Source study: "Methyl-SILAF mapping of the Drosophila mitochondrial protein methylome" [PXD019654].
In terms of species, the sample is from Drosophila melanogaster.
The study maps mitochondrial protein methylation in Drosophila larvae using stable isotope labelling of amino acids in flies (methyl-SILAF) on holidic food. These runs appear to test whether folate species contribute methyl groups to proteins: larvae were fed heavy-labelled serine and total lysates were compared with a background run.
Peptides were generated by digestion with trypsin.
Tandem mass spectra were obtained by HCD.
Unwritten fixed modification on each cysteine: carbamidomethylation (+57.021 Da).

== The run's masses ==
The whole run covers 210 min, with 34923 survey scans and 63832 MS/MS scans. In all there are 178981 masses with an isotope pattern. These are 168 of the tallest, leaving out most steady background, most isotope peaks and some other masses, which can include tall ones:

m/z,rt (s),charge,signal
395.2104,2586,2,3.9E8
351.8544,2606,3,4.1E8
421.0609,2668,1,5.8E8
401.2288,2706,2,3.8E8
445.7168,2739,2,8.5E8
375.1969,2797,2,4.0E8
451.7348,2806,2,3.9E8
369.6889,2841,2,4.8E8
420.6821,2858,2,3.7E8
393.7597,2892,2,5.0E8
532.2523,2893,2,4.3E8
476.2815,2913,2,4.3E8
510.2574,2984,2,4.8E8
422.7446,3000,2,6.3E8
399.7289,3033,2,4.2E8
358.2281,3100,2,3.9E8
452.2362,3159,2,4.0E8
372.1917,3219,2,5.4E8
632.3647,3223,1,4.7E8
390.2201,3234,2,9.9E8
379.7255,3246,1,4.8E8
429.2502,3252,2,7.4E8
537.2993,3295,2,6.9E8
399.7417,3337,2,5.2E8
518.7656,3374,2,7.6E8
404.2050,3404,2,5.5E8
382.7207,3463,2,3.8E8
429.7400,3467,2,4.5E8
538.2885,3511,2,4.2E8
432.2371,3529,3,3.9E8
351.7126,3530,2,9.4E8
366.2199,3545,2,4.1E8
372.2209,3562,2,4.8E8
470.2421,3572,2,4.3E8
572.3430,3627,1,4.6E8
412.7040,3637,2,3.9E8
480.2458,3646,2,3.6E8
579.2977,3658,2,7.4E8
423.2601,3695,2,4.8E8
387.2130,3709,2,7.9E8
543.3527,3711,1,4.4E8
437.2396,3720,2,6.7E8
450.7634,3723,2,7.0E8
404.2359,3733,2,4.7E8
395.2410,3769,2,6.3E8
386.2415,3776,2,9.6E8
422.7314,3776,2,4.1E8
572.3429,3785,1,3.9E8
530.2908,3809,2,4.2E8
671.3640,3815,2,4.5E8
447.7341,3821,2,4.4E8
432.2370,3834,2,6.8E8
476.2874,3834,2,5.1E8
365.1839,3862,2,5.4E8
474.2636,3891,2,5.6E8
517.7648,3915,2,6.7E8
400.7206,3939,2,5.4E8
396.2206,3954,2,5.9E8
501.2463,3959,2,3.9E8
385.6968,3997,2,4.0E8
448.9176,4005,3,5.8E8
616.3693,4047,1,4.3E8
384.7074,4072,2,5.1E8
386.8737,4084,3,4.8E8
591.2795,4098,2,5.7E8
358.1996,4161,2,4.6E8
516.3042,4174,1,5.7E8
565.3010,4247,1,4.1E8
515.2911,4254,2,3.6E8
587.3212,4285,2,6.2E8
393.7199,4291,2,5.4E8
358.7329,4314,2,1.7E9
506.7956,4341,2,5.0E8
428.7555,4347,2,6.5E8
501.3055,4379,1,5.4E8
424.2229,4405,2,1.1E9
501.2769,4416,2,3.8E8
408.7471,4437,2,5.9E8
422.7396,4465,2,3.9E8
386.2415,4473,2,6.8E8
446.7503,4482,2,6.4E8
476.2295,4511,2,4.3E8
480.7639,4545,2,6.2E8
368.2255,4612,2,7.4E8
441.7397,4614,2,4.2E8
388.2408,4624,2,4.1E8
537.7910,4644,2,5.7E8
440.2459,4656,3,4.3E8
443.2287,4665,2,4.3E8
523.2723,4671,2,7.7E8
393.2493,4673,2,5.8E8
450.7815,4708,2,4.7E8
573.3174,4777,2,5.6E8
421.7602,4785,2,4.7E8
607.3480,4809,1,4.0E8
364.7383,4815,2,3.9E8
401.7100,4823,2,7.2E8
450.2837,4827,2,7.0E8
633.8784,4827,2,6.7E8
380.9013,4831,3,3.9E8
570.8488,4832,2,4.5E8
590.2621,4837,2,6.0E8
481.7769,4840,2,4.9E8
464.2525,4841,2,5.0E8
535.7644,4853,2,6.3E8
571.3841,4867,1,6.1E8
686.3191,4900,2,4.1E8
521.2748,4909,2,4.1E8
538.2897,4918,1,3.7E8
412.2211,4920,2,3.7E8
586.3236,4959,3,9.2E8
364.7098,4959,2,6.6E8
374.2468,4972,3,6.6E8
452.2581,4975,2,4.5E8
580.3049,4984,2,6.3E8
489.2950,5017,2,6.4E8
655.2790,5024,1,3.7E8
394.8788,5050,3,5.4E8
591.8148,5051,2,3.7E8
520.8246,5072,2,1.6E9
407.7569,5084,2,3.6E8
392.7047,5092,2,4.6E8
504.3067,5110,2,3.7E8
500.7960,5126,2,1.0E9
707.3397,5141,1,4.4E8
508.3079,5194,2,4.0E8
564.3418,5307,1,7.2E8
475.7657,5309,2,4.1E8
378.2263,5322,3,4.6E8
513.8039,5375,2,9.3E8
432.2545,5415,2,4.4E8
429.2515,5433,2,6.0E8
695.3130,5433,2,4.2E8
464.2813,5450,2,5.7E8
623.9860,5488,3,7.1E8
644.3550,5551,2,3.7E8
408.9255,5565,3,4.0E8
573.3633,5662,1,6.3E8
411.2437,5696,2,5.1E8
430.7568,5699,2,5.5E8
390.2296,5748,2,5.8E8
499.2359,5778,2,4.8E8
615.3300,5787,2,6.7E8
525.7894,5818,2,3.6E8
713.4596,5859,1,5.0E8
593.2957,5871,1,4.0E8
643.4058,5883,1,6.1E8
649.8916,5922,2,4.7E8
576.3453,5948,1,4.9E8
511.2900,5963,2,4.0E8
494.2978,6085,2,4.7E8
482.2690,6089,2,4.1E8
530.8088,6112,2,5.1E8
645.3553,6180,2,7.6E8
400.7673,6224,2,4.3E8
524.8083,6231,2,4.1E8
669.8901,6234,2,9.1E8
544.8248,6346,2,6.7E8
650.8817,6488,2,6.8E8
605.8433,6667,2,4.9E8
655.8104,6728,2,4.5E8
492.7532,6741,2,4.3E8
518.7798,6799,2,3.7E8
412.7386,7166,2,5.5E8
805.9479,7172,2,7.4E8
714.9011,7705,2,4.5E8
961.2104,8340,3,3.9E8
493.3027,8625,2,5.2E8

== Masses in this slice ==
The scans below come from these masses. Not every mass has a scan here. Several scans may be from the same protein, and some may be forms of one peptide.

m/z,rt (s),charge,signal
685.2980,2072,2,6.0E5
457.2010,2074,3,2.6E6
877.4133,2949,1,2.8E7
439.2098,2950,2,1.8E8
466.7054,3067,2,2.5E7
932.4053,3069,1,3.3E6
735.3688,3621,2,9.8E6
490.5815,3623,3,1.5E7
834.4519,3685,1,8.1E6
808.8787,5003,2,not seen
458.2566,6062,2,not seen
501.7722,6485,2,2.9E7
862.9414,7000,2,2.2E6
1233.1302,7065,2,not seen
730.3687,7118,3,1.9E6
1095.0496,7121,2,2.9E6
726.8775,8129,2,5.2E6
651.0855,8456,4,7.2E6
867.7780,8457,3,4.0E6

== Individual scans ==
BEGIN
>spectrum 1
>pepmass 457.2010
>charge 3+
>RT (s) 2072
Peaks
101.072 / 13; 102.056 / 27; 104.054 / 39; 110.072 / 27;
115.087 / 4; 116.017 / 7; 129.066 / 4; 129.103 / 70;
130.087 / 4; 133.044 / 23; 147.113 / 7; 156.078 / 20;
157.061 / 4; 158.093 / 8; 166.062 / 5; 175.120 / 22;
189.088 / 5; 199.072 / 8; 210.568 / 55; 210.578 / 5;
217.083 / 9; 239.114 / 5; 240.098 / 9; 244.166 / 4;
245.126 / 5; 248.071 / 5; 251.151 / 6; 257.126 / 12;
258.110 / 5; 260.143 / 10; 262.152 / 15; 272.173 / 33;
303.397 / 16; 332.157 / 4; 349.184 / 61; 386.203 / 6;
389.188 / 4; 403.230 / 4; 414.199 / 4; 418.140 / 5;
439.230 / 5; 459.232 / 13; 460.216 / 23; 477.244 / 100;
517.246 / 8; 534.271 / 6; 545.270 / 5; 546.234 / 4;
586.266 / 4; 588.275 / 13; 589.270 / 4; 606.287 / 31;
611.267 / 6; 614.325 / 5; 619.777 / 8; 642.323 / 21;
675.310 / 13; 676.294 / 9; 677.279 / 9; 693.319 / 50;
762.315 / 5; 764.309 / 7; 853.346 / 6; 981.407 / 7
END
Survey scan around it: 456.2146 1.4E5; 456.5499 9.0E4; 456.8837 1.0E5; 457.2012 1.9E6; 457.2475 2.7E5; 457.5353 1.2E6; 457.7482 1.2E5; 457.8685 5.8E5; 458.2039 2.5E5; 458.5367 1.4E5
Matches:
  MKEGACSEQSSR	99%
From: ATP synthase subunit gamma, mitochondrial (ATPsyngamma, O01666)
Annotated peaks:
477.244 y_4
349.184 y_3
693.319 y_6
104.054 imm(M)
606.287 y_5
102.056 imm(E)
133.044 imm(C(cam))
460.216 y_4-NH3
175.120 y_1
262.152 y_2
101.072 imm(Q)
459.232 y_4-H2O
675.310 y_6-H2O
588.275 y_5-H2O
260.143 b_2
677.279 b_6
676.294 y_6-NH3
217.083 SE internal
240.098 EQ-H2O internal
158.093 y_1-NH3
199.072 SE-H2O internal
517.246 b_5
619.777 y_11++
981.407 y_9
764.309 b_7
611.267 y_11-NH3++
386.203 KEGA internal
853.346 y_7
258.110 EQ internal
189.088 SE-CO internal
248.071 CS internal
418.140 EGAC internal
245.126 y_2-NH3
129.066 GA internal
389.188 b_3
332.157 y_3-NH3

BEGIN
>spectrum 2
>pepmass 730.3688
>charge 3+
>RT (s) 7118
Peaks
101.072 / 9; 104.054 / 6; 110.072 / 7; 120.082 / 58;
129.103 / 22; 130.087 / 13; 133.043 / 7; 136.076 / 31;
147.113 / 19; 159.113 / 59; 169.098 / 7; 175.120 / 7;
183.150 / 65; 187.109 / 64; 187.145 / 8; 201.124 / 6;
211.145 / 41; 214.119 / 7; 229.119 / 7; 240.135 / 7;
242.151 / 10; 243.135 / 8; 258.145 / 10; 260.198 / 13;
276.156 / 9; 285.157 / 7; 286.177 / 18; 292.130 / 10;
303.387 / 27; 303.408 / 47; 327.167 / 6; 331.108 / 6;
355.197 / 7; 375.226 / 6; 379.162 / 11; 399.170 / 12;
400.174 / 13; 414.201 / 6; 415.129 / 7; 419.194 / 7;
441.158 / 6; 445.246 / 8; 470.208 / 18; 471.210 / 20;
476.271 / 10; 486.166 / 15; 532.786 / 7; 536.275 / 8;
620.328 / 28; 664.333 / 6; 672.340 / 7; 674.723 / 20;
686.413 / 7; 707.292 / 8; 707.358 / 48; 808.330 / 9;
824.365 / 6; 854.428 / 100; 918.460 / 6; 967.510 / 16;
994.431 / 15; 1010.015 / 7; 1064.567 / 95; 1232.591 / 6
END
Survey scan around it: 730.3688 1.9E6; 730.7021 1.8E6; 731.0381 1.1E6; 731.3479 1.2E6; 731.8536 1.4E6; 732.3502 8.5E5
Matches:
  SVVSYQCSTLPIFSGSTVEK	99%
From: ATP synthase subunit gamma, mitochondrial (ATPsyngamma, O01666)
Annotated peaks:
854.428 y_8
1064.567 y_10
183.150 LP-CO internal
187.109 b_2
159.113 a_2
120.082 imm(F)
707.358 y_7
211.145 LP internal
136.076 imm(Y)
620.328 y_6
129.103 y_1-H2O
147.113 y_1
286.177 b_3
967.510 y_9
994.431 b_9-H2O
130.087 y_1-NH3
379.162 SYQ internal
292.130 YQ internal
258.145 y_2-H2O
476.271 y_4
101.072 imm(Q)
276.156 y_2
536.275 b_5
445.246 PIFS internal
229.119 VE internal
355.197 b_4-H2O
169.098 b_2-H2O
133.043 imm(C(cam))
532.786 y_10++
664.333 b_6
375.226 y_3
201.124 TV internal
824.365 b_7

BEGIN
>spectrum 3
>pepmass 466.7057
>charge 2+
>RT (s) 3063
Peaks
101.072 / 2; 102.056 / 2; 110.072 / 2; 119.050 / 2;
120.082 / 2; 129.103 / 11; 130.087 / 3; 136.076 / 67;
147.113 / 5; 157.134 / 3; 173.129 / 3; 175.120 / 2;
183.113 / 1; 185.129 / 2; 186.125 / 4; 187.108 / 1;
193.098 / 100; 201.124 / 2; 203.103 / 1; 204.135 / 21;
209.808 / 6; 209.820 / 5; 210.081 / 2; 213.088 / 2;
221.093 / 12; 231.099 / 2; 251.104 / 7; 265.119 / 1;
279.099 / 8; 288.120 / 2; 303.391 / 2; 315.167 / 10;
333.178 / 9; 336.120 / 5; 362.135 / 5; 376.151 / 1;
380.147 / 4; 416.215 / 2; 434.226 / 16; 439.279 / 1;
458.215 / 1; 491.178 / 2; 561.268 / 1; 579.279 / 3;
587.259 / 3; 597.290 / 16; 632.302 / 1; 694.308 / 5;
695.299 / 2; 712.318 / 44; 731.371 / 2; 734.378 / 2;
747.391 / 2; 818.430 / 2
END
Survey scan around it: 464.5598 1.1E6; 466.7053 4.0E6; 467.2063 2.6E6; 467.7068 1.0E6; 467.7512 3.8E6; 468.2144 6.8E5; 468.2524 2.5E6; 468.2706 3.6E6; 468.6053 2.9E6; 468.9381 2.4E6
Matches:
  GYDYTEGK	99%
From: ATP synthase subunit gamma, mitochondrial (ATPsyngamma, O01666)
Annotated peaks:
193.098 a_2
136.076 imm(Y)
712.318 y_6
204.135 y_2
597.290 y_5
434.226 y_4
221.093 b_2
129.103 y_1-H2O
315.167 y_3-H2O
333.178 y_3
279.099 YD internal
251.104 YD-CO internal
147.113 y_1
694.308 y_6-H2O
336.120 b_3
362.135 DYT-H2O internal
186.125 y_2-H2O
380.147 DYT internal
130.087 y_1-NH3
579.279 y_5-H2O
231.099 TE internal
288.120 TEG internal
102.056 imm(E)
213.088 TE-H2O internal
416.215 y_4-H2O
187.108 y_2-NH3
265.119 YT internal
203.103 TE-CO internal

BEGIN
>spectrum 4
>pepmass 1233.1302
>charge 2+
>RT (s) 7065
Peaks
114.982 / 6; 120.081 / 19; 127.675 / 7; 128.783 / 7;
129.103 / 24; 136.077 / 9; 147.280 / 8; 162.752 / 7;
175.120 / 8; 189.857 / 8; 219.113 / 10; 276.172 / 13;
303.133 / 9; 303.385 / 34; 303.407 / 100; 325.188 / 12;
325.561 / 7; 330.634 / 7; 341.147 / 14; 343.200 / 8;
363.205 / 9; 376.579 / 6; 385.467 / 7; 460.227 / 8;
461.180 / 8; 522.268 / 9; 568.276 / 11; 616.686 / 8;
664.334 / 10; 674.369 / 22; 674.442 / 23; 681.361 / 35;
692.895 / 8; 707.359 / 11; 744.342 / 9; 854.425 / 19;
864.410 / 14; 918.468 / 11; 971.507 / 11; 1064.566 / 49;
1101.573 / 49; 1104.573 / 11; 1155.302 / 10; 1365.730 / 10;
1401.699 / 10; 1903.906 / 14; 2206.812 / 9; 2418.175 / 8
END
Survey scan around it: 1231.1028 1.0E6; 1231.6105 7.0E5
Matches:
  FKSVVSYQCSTLPIFSGSTVEK as its M+1 isotope	90%
From: ATP synthase subunit gamma, mitochondrial (ATPsyngamma, O01666)
Annotated peaks:
1064.566 y_10
129.103 y_1-H2O
674.369 y_13-H2O++
120.081 imm(F)
854.425 y_8
1903.906 y_17
276.172 b_2
707.359 y_7
1365.730 y_13
363.205 b_3
136.077 imm(Y)

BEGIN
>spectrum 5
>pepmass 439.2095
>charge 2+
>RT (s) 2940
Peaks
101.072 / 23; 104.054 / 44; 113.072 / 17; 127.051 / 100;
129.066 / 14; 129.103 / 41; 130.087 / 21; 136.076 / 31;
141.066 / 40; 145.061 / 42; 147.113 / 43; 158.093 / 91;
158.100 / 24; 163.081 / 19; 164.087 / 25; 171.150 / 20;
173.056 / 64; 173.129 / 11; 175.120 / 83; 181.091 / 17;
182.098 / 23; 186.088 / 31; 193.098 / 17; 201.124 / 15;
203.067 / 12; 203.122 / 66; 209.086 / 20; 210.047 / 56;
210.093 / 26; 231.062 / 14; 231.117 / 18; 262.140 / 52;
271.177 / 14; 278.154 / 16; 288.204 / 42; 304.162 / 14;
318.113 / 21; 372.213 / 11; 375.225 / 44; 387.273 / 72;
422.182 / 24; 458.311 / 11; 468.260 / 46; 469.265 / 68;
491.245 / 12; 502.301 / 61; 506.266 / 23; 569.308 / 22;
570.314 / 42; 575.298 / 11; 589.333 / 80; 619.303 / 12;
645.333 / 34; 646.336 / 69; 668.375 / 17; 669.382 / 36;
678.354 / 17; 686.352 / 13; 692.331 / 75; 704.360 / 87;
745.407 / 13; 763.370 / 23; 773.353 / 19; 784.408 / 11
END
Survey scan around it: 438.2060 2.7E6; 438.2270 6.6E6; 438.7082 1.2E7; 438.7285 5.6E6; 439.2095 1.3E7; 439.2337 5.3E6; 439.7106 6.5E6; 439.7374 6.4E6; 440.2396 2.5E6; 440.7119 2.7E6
Matches:
  NAGEMIDK	99%
From: ATP synthase subunit gamma, mitochondrial (ATPsyngamma, O01666)
Annotated peaks:
158.093 a_2
692.331 y_6
262.140 y_2
375.225 y_3
104.054 imm(M)
147.113 y_1
129.103 y_1-H2O
186.088 b_2
763.370 y_7
506.266 y_4
318.113 GEM internal
130.087 y_1-NH3

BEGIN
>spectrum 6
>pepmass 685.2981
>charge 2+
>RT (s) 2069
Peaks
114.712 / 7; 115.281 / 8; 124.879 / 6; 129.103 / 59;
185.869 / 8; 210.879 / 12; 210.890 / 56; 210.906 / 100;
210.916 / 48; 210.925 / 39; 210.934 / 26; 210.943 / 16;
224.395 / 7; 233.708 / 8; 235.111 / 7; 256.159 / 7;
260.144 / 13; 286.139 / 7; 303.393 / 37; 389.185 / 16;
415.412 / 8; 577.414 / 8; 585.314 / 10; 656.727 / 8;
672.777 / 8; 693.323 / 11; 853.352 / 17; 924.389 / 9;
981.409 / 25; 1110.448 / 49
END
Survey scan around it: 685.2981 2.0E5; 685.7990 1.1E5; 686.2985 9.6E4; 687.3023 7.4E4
Same neutral mass as scan 1, in a different charge state and at about the same time. The peaks in common include that scan's b_2, b_3, y_6, y_7 and y_9.
Matches:
  MKEGACSEQSSR	90%
From: ATP synthase subunit gamma, mitochondrial (ATPsyngamma, O01666)
Annotated peaks:
1110.448 y_10
981.409 y_9
853.352 y_7
389.185 b_3
260.144 b_2
693.323 y_6
924.389 y_8

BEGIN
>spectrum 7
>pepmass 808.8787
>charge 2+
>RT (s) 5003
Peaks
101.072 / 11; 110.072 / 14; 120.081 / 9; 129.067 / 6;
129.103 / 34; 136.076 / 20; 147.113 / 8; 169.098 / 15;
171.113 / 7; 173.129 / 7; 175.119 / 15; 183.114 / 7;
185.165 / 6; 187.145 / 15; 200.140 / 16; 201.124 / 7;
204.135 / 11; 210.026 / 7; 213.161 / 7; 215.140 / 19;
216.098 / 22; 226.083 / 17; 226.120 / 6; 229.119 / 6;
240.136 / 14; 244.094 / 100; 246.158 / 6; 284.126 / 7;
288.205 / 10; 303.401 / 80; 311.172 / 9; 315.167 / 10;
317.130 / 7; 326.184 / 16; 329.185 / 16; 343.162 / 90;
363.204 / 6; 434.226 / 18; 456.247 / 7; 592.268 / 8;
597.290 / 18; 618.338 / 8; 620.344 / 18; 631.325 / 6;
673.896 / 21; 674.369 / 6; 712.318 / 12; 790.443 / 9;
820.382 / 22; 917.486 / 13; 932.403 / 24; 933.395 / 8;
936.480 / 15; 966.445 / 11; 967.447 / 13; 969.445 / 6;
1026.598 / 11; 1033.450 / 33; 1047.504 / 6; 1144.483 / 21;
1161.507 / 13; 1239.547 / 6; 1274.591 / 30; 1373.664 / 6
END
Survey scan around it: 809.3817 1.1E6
Against scan 3, the neutral mass is about 684.35 Da heavier. Shared peaks include that scan's y_1, y_2, y_4, y_5 and y_6.
Matches:
  NEVLQTGYDYTEGK	99%
From: ATP synthase subunit gamma, mitochondrial (ATPsyngamma, O01666)
Annotated peaks:
244.094 b_2
343.162 b_3
129.103 y_1-H2O
1033.450 y_9
1274.591 y_11
932.403 y_8
216.098 a_2
1144.483 y_10-NH3
136.076 imm(Y)
597.290 y_5
434.226 y_4
226.083 b_2-H2O
1161.507 y_10
712.318 y_6
204.135 y_2
101.072 imm(Q)
315.167 a_3
147.113 y_1
213.161 VL internal
201.124 EV-CO internal
456.247 b_4
1373.664 y_12
229.119 EV internal
185.165 VL-CO internal

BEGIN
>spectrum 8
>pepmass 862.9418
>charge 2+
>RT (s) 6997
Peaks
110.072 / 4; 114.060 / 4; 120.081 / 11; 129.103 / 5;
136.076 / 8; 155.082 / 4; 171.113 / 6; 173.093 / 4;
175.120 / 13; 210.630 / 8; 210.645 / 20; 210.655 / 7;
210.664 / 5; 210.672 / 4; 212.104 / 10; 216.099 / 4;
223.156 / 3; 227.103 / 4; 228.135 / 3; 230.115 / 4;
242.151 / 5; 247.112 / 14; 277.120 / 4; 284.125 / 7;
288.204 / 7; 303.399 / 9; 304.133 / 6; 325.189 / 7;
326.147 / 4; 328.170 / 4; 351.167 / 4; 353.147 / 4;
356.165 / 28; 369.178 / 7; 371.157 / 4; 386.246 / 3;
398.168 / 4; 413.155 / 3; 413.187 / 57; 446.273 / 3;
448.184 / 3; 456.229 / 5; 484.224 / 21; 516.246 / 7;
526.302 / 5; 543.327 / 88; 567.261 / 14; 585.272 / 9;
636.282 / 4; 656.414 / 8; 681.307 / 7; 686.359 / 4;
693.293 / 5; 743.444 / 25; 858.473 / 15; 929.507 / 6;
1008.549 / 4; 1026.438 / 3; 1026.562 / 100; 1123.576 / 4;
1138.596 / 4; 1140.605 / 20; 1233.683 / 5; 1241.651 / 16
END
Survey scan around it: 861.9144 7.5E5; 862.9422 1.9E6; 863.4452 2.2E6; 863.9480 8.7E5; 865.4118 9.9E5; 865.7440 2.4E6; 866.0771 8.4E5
Matches:
  [-17.0265]-QMLGATNPADSLPGTIR	99%
From: Nucleoside diphosphate kinase (awd, P08879)
Annotated peaks:
1026.562 y_10
543.327 y_5
413.187 b_4
356.165 b_3
743.444 y_7
484.224 b_5
1140.605 y_11
1241.651 y_12
858.473 y_8
567.261 b_6-H2O
175.120 y_1
212.104 NP internal
585.272 b_6
656.414 y_6
288.204 y_2
284.125 PAD internal
681.307 b_7-H2O
929.507 y_9
171.113 LG internal
242.151 LGA internal
456.229 a_5
526.302 y_5-NH3
173.093 AT internal
155.082 PG internal
1008.549 y_10-H2O
230.115 GAT internal
1123.576 y_11-NH3
216.099 TN internal
398.168 NPAD internal
328.170 a_3
371.157 PADS internal
446.273 y_4

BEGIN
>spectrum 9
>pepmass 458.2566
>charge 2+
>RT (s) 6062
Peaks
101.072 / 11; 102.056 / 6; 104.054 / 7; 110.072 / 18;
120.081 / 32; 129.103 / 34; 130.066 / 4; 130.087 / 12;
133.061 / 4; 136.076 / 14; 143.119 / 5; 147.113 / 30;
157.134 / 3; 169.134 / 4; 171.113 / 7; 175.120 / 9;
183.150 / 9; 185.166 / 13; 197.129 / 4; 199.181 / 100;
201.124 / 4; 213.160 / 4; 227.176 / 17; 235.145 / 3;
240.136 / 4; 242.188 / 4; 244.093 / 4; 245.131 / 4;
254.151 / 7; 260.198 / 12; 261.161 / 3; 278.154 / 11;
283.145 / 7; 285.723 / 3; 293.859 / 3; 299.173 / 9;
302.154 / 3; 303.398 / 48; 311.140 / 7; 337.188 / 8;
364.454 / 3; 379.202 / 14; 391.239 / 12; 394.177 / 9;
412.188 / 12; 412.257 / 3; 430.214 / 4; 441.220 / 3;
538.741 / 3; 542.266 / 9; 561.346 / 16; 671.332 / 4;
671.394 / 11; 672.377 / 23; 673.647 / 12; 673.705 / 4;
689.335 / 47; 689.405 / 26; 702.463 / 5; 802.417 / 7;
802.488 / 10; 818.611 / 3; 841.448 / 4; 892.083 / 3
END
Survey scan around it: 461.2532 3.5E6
Matches:
  LIFYTMK	99%
From: ATP synthase subunit gamma, mitochondrial (ATPsyngamma, O01666)
Annotated peaks:
199.181 a_2
689.335 y_5
129.103 y_1-H2O
120.081 imm(F)
147.113 y_1
227.176 b_2
136.076 imm(Y)
379.202 y_3
130.087 y_1-NH3
412.188 FYT internal
278.154 y_2
394.177 FYT-H2O internal
542.266 y_4
283.145 FY-CO internal
311.140 FY internal
104.054 imm(M)
802.417 y_6
261.161 IF internal

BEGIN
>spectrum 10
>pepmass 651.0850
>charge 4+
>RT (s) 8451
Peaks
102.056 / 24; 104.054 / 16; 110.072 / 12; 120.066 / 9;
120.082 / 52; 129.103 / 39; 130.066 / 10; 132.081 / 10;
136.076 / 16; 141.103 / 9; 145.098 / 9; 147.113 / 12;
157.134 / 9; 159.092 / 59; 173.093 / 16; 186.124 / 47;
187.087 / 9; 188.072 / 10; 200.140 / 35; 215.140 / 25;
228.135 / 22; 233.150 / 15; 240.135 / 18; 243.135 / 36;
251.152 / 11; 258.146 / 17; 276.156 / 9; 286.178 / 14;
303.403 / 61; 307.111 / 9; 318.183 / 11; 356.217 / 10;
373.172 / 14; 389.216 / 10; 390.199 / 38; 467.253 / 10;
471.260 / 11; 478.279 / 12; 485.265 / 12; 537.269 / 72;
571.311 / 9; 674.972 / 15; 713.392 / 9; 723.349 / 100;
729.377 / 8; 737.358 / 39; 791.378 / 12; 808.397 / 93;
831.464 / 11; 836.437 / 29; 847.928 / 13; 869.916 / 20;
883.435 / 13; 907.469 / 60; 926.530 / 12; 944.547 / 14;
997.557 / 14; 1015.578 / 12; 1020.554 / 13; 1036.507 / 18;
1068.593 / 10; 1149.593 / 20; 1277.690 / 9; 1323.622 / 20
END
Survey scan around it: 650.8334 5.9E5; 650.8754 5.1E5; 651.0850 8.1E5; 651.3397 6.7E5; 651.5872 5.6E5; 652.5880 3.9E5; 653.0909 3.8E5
Matches:
  NIIHGSDAVESAEKEIALWFNEK as its M+1 isotope	99%
From: Nucleoside diphosphate kinase (awd, P08879)
Annotated peaks:
723.349 y_5
808.397 b_8
537.269 y_4
907.469 b_9
159.092 imm(W)
120.082 imm(F)
129.103 y_1-H2O
737.358 b_7
390.199 y_3
243.135 EI internal
200.140 a_2
836.437 y_6
215.140 EI-CO internal
102.056 imm(E)
228.135 b_2
1149.593 y_9
1323.622 b_13
1036.507 b_10
258.146 y_2-H2O
373.172 y_3-NH3
1020.554 y_8
791.378 b_8-NH3
110.072 imm(H)
147.113 y_1
478.279 b_4
251.152 IH internal
187.087 y_3-NH3++
1277.690 y_10
276.156 y_2

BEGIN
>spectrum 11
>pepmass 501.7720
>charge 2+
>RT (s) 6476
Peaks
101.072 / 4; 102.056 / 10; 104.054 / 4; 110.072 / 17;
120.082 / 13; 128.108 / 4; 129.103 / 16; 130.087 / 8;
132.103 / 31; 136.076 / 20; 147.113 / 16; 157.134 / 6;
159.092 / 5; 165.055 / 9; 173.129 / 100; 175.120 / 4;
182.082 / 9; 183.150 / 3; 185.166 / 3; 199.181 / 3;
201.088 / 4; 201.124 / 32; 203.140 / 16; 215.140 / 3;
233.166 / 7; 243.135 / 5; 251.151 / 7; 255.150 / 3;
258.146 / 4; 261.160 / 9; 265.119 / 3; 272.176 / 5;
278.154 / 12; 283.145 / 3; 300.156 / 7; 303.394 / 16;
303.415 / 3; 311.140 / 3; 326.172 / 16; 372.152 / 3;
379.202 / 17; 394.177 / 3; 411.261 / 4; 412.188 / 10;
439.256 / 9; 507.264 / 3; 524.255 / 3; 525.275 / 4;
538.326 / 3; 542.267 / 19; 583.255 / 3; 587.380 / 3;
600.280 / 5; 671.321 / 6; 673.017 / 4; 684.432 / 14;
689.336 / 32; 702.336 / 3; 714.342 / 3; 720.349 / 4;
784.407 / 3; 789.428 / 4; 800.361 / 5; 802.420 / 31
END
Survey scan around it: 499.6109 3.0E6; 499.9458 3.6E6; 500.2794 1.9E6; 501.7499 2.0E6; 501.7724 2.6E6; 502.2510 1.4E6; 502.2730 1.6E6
Against scan 9, the neutral mass is about 87.03 Da heavier. Shared peaks include scan 9's y_1, y_2, y_3, y_4, y_5 and y_6.
Matches:
  SLIFYTMK	99%
From: ATP synthase subunit gamma, mitochondrial (ATPsyngamma, O01666)
Annotated peaks:
173.129 a_2
689.336 y_5
201.124 b_2
802.420 y_6
136.076 imm(Y)
542.267 y_4
379.202 y_3
147.113 y_1
129.103 y_1-H2O
120.082 imm(F)
278.154 y_2
412.188 FYT internal
261.160 IF internal
130.087 y_1-NH3
233.166 IF-CO internal
671.321 y_5-H2O
104.054 imm(M)
525.275 IFYT internal
394.177 FYT-H2O internal
311.140 FY internal
265.119 YT internal
784.407 y_6-H2O
524.255 y_4-H2O
283.145 FY-CO internal

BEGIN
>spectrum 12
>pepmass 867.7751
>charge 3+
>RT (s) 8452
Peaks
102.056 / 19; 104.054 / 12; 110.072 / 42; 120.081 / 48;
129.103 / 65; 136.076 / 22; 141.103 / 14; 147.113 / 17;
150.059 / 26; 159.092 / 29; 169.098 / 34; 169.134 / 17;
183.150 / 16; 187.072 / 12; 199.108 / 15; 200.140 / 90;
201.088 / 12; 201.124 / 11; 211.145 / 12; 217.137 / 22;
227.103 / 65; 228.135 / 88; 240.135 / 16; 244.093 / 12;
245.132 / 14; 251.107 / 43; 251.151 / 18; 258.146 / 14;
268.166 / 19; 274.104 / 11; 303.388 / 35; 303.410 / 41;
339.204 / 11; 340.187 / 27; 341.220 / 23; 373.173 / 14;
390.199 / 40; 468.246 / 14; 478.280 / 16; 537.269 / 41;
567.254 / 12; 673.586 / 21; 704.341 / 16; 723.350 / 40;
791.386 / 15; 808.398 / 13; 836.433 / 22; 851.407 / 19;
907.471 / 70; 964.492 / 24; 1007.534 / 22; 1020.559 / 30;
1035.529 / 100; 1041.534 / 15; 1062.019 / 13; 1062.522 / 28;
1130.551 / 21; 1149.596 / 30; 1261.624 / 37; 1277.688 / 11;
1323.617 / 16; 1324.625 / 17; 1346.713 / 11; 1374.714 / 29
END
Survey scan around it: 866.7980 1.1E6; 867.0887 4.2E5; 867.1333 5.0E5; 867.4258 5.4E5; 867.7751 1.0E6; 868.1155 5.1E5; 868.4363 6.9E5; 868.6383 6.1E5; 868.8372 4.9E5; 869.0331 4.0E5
Matches:
  NIIHGSDAVESAEKEIALWFNEK as its M+1 isotope	99%
From: Nucleoside diphosphate kinase (awd, P08879)
Annotated peaks:
200.140 a_2
228.135 b_2
907.471 b_9
129.103 y_1-H2O
120.081 imm(F)
110.072 imm(H)
537.269 y_4
723.350 y_5
390.199 y_3
1149.596 y_9
1020.559 y_8
159.092 imm(W)
1062.522 y_19++ M+1
341.220 b_3
836.433 y_6
1130.551 y_20++
102.056 imm(E)
251.151 IH internal
1324.625 b_13 M+1
147.113 y_1
1323.617 b_13
478.280 b_4
373.173 y_3-NH3
258.146 y_2-H2O
808.398 b_8
1062.019 y_19++
187.072 DA internal
201.088 AE internal
244.093 NE internal
274.104 SDA internal
1277.688 y_10

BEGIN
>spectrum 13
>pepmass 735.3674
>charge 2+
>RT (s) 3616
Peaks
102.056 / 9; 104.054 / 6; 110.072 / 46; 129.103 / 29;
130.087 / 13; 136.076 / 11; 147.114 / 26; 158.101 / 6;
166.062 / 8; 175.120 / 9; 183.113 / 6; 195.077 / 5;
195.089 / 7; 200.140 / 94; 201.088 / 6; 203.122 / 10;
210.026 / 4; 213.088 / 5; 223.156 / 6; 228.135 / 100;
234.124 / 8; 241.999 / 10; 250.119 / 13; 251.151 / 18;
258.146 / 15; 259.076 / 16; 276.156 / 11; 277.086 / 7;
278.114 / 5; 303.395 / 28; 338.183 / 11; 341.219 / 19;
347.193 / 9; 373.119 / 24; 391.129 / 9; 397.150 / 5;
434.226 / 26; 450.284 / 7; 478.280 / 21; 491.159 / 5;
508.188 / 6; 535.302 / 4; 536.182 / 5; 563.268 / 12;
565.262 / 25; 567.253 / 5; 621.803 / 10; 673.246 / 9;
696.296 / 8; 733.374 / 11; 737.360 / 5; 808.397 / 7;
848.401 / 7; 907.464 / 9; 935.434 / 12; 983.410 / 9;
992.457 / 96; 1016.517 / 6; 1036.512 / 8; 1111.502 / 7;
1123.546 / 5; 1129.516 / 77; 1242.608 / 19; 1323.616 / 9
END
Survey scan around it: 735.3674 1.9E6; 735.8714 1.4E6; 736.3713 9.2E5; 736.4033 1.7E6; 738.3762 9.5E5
Matches:
  NIIHGSDAVESAEK	99%
From: Nucleoside diphosphate kinase (awd, P08879)
Annotated peaks:
228.135 b_2
992.457 y_10
200.140 a_2
1129.516 y_11
110.072 imm(H)
129.103 y_1-H2O
147.114 y_1
434.226 y_4
565.262 y_11++
478.280 b_4
341.219 b_3
1242.608 y_12
251.151 IH internal
258.146 y_2-H2O
130.087 y_1-NH3
563.268 y_5
935.434 y_9
276.156 y_2
733.374 y_7
621.803 y_12++
102.056 imm(E)
907.464 b_9
1323.616 b_13
347.193 y_3
1036.512 b_10
808.397 b_8
848.401 y_8
195.089 HG internal
450.284 a_4
1111.502 y_11-H2O
223.156 IH-CO internal
201.088 AE internal
1123.546 b_11
397.150 HGSD internal
737.360 b_7
535.302 b_5

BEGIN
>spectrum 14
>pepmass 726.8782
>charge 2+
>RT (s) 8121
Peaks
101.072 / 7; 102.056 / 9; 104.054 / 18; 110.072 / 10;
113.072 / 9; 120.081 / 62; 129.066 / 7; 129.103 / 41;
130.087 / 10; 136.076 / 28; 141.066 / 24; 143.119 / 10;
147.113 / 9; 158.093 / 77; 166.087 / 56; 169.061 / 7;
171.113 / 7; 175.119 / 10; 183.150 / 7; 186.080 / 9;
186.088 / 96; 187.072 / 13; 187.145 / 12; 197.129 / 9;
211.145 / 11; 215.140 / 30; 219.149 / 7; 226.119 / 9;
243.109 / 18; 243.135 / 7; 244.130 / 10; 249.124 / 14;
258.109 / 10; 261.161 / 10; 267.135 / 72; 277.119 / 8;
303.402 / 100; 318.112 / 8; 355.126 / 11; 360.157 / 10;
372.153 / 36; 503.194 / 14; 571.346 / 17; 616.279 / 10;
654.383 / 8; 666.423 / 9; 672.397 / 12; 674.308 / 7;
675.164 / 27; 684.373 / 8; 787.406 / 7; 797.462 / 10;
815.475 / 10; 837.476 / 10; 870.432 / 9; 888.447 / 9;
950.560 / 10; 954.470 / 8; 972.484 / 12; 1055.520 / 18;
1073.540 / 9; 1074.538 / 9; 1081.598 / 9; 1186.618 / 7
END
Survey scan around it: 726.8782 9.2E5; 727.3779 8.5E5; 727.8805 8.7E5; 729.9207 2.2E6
Relative to scan 5, this peptide measures about 575.34 Da heavier. Recurring here: scan 5's b_2. Shifted by that mass: scan 5's y_2 to 837.476 (y_7 here), y_3 to 950.560 (y_8 here), y_4 to 1081.598 (y_9 here).
Matches:
  NAGEMIDKLTLTF	99%
From: ATP synthase subunit gamma, mitochondrial (ATPsyngamma, O01666)
Annotated peaks:
186.088 b_2
158.093 a_2
267.135 y_2
120.081 imm(F)
166.087 y_1
372.153 b_4
215.140 LT internal
104.054 imm(M)
1055.520 b_10-H2O
243.109 b_3
503.194 b_5
249.124 y_2-H2O
187.072 GE internal
187.145 LT-CO internal
972.484 b_9
355.126 b_4-NH3
950.560 y_8
837.476 y_7
360.157 MID internal
258.109 AGE internal
244.130 DK internal
616.279 b_6
1074.538 b_10 M+1
102.056 imm(E)
1073.540 b_10
197.129 LT-H2O internal
1081.598 y_9
954.470 b_9-H2O
318.112 GEM internal
169.061 b_2-NH3
101.072 AG-CO internal
1186.618 b_11
129.066 AG internal

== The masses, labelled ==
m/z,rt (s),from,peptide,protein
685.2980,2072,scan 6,MKEGACSEQSSR,ATPsyngamma
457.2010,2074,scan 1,MKEGACSEQSSR,ATPsyngamma
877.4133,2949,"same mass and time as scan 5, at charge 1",NAGEMIDK,ATPsyngamma
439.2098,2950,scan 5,NAGEMIDK,ATPsyngamma
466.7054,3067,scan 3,GYDYTEGK,ATPsyngamma
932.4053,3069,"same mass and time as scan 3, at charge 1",GYDYTEGK,ATPsyngamma
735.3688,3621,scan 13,NIIHGSDAVESAEK,awd
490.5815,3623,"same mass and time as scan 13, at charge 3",NIIHGSDAVESAEK,awd
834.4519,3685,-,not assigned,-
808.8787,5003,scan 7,NEVLQTGYDYTEGK,ATPsyngamma
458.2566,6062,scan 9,LIFYTMK,ATPsyngamma
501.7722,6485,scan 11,SLIFYTMK,ATPsyngamma
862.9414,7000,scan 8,[-17.0265]-QMLGATNPADSLPGTIR,awd
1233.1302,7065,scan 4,FKSVVSYQCSTLPIFSGSTVEK as its M+1 isotope,ATPsyngamma
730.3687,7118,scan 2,SVVSYQCSTLPIFSGSTVEK,ATPsyngamma
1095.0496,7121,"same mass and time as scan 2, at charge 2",SVVSYQCSTLPIFSGSTVEK,ATPsyngamma
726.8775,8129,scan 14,NAGEMIDKLTLTF,ATPsyngamma
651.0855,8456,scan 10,NIIHGSDAVESAEKEIALWFNEK as its M+1 isotope,awd
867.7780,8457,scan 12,NIIHGSDAVESAEKEIALWFNEK as its M+1 isotope,awd

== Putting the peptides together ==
- Scans 1, 2, 3, 4, 5, 6, 7, 9, 11 and 14: 9 peptides of ATP synthase subunit gamma, mitochondrial (ATPsyngamma, O01666). These scans cover residues 170-183, 189-210, 235-252 and 262-274 of its 297 residues.
- Scans 8, 10, 12 and 13: 3 peptides of Nucleoside diphosphate kinase (awd, P08879). These scans cover residues 90-106 and 116-138 of its 153 residues.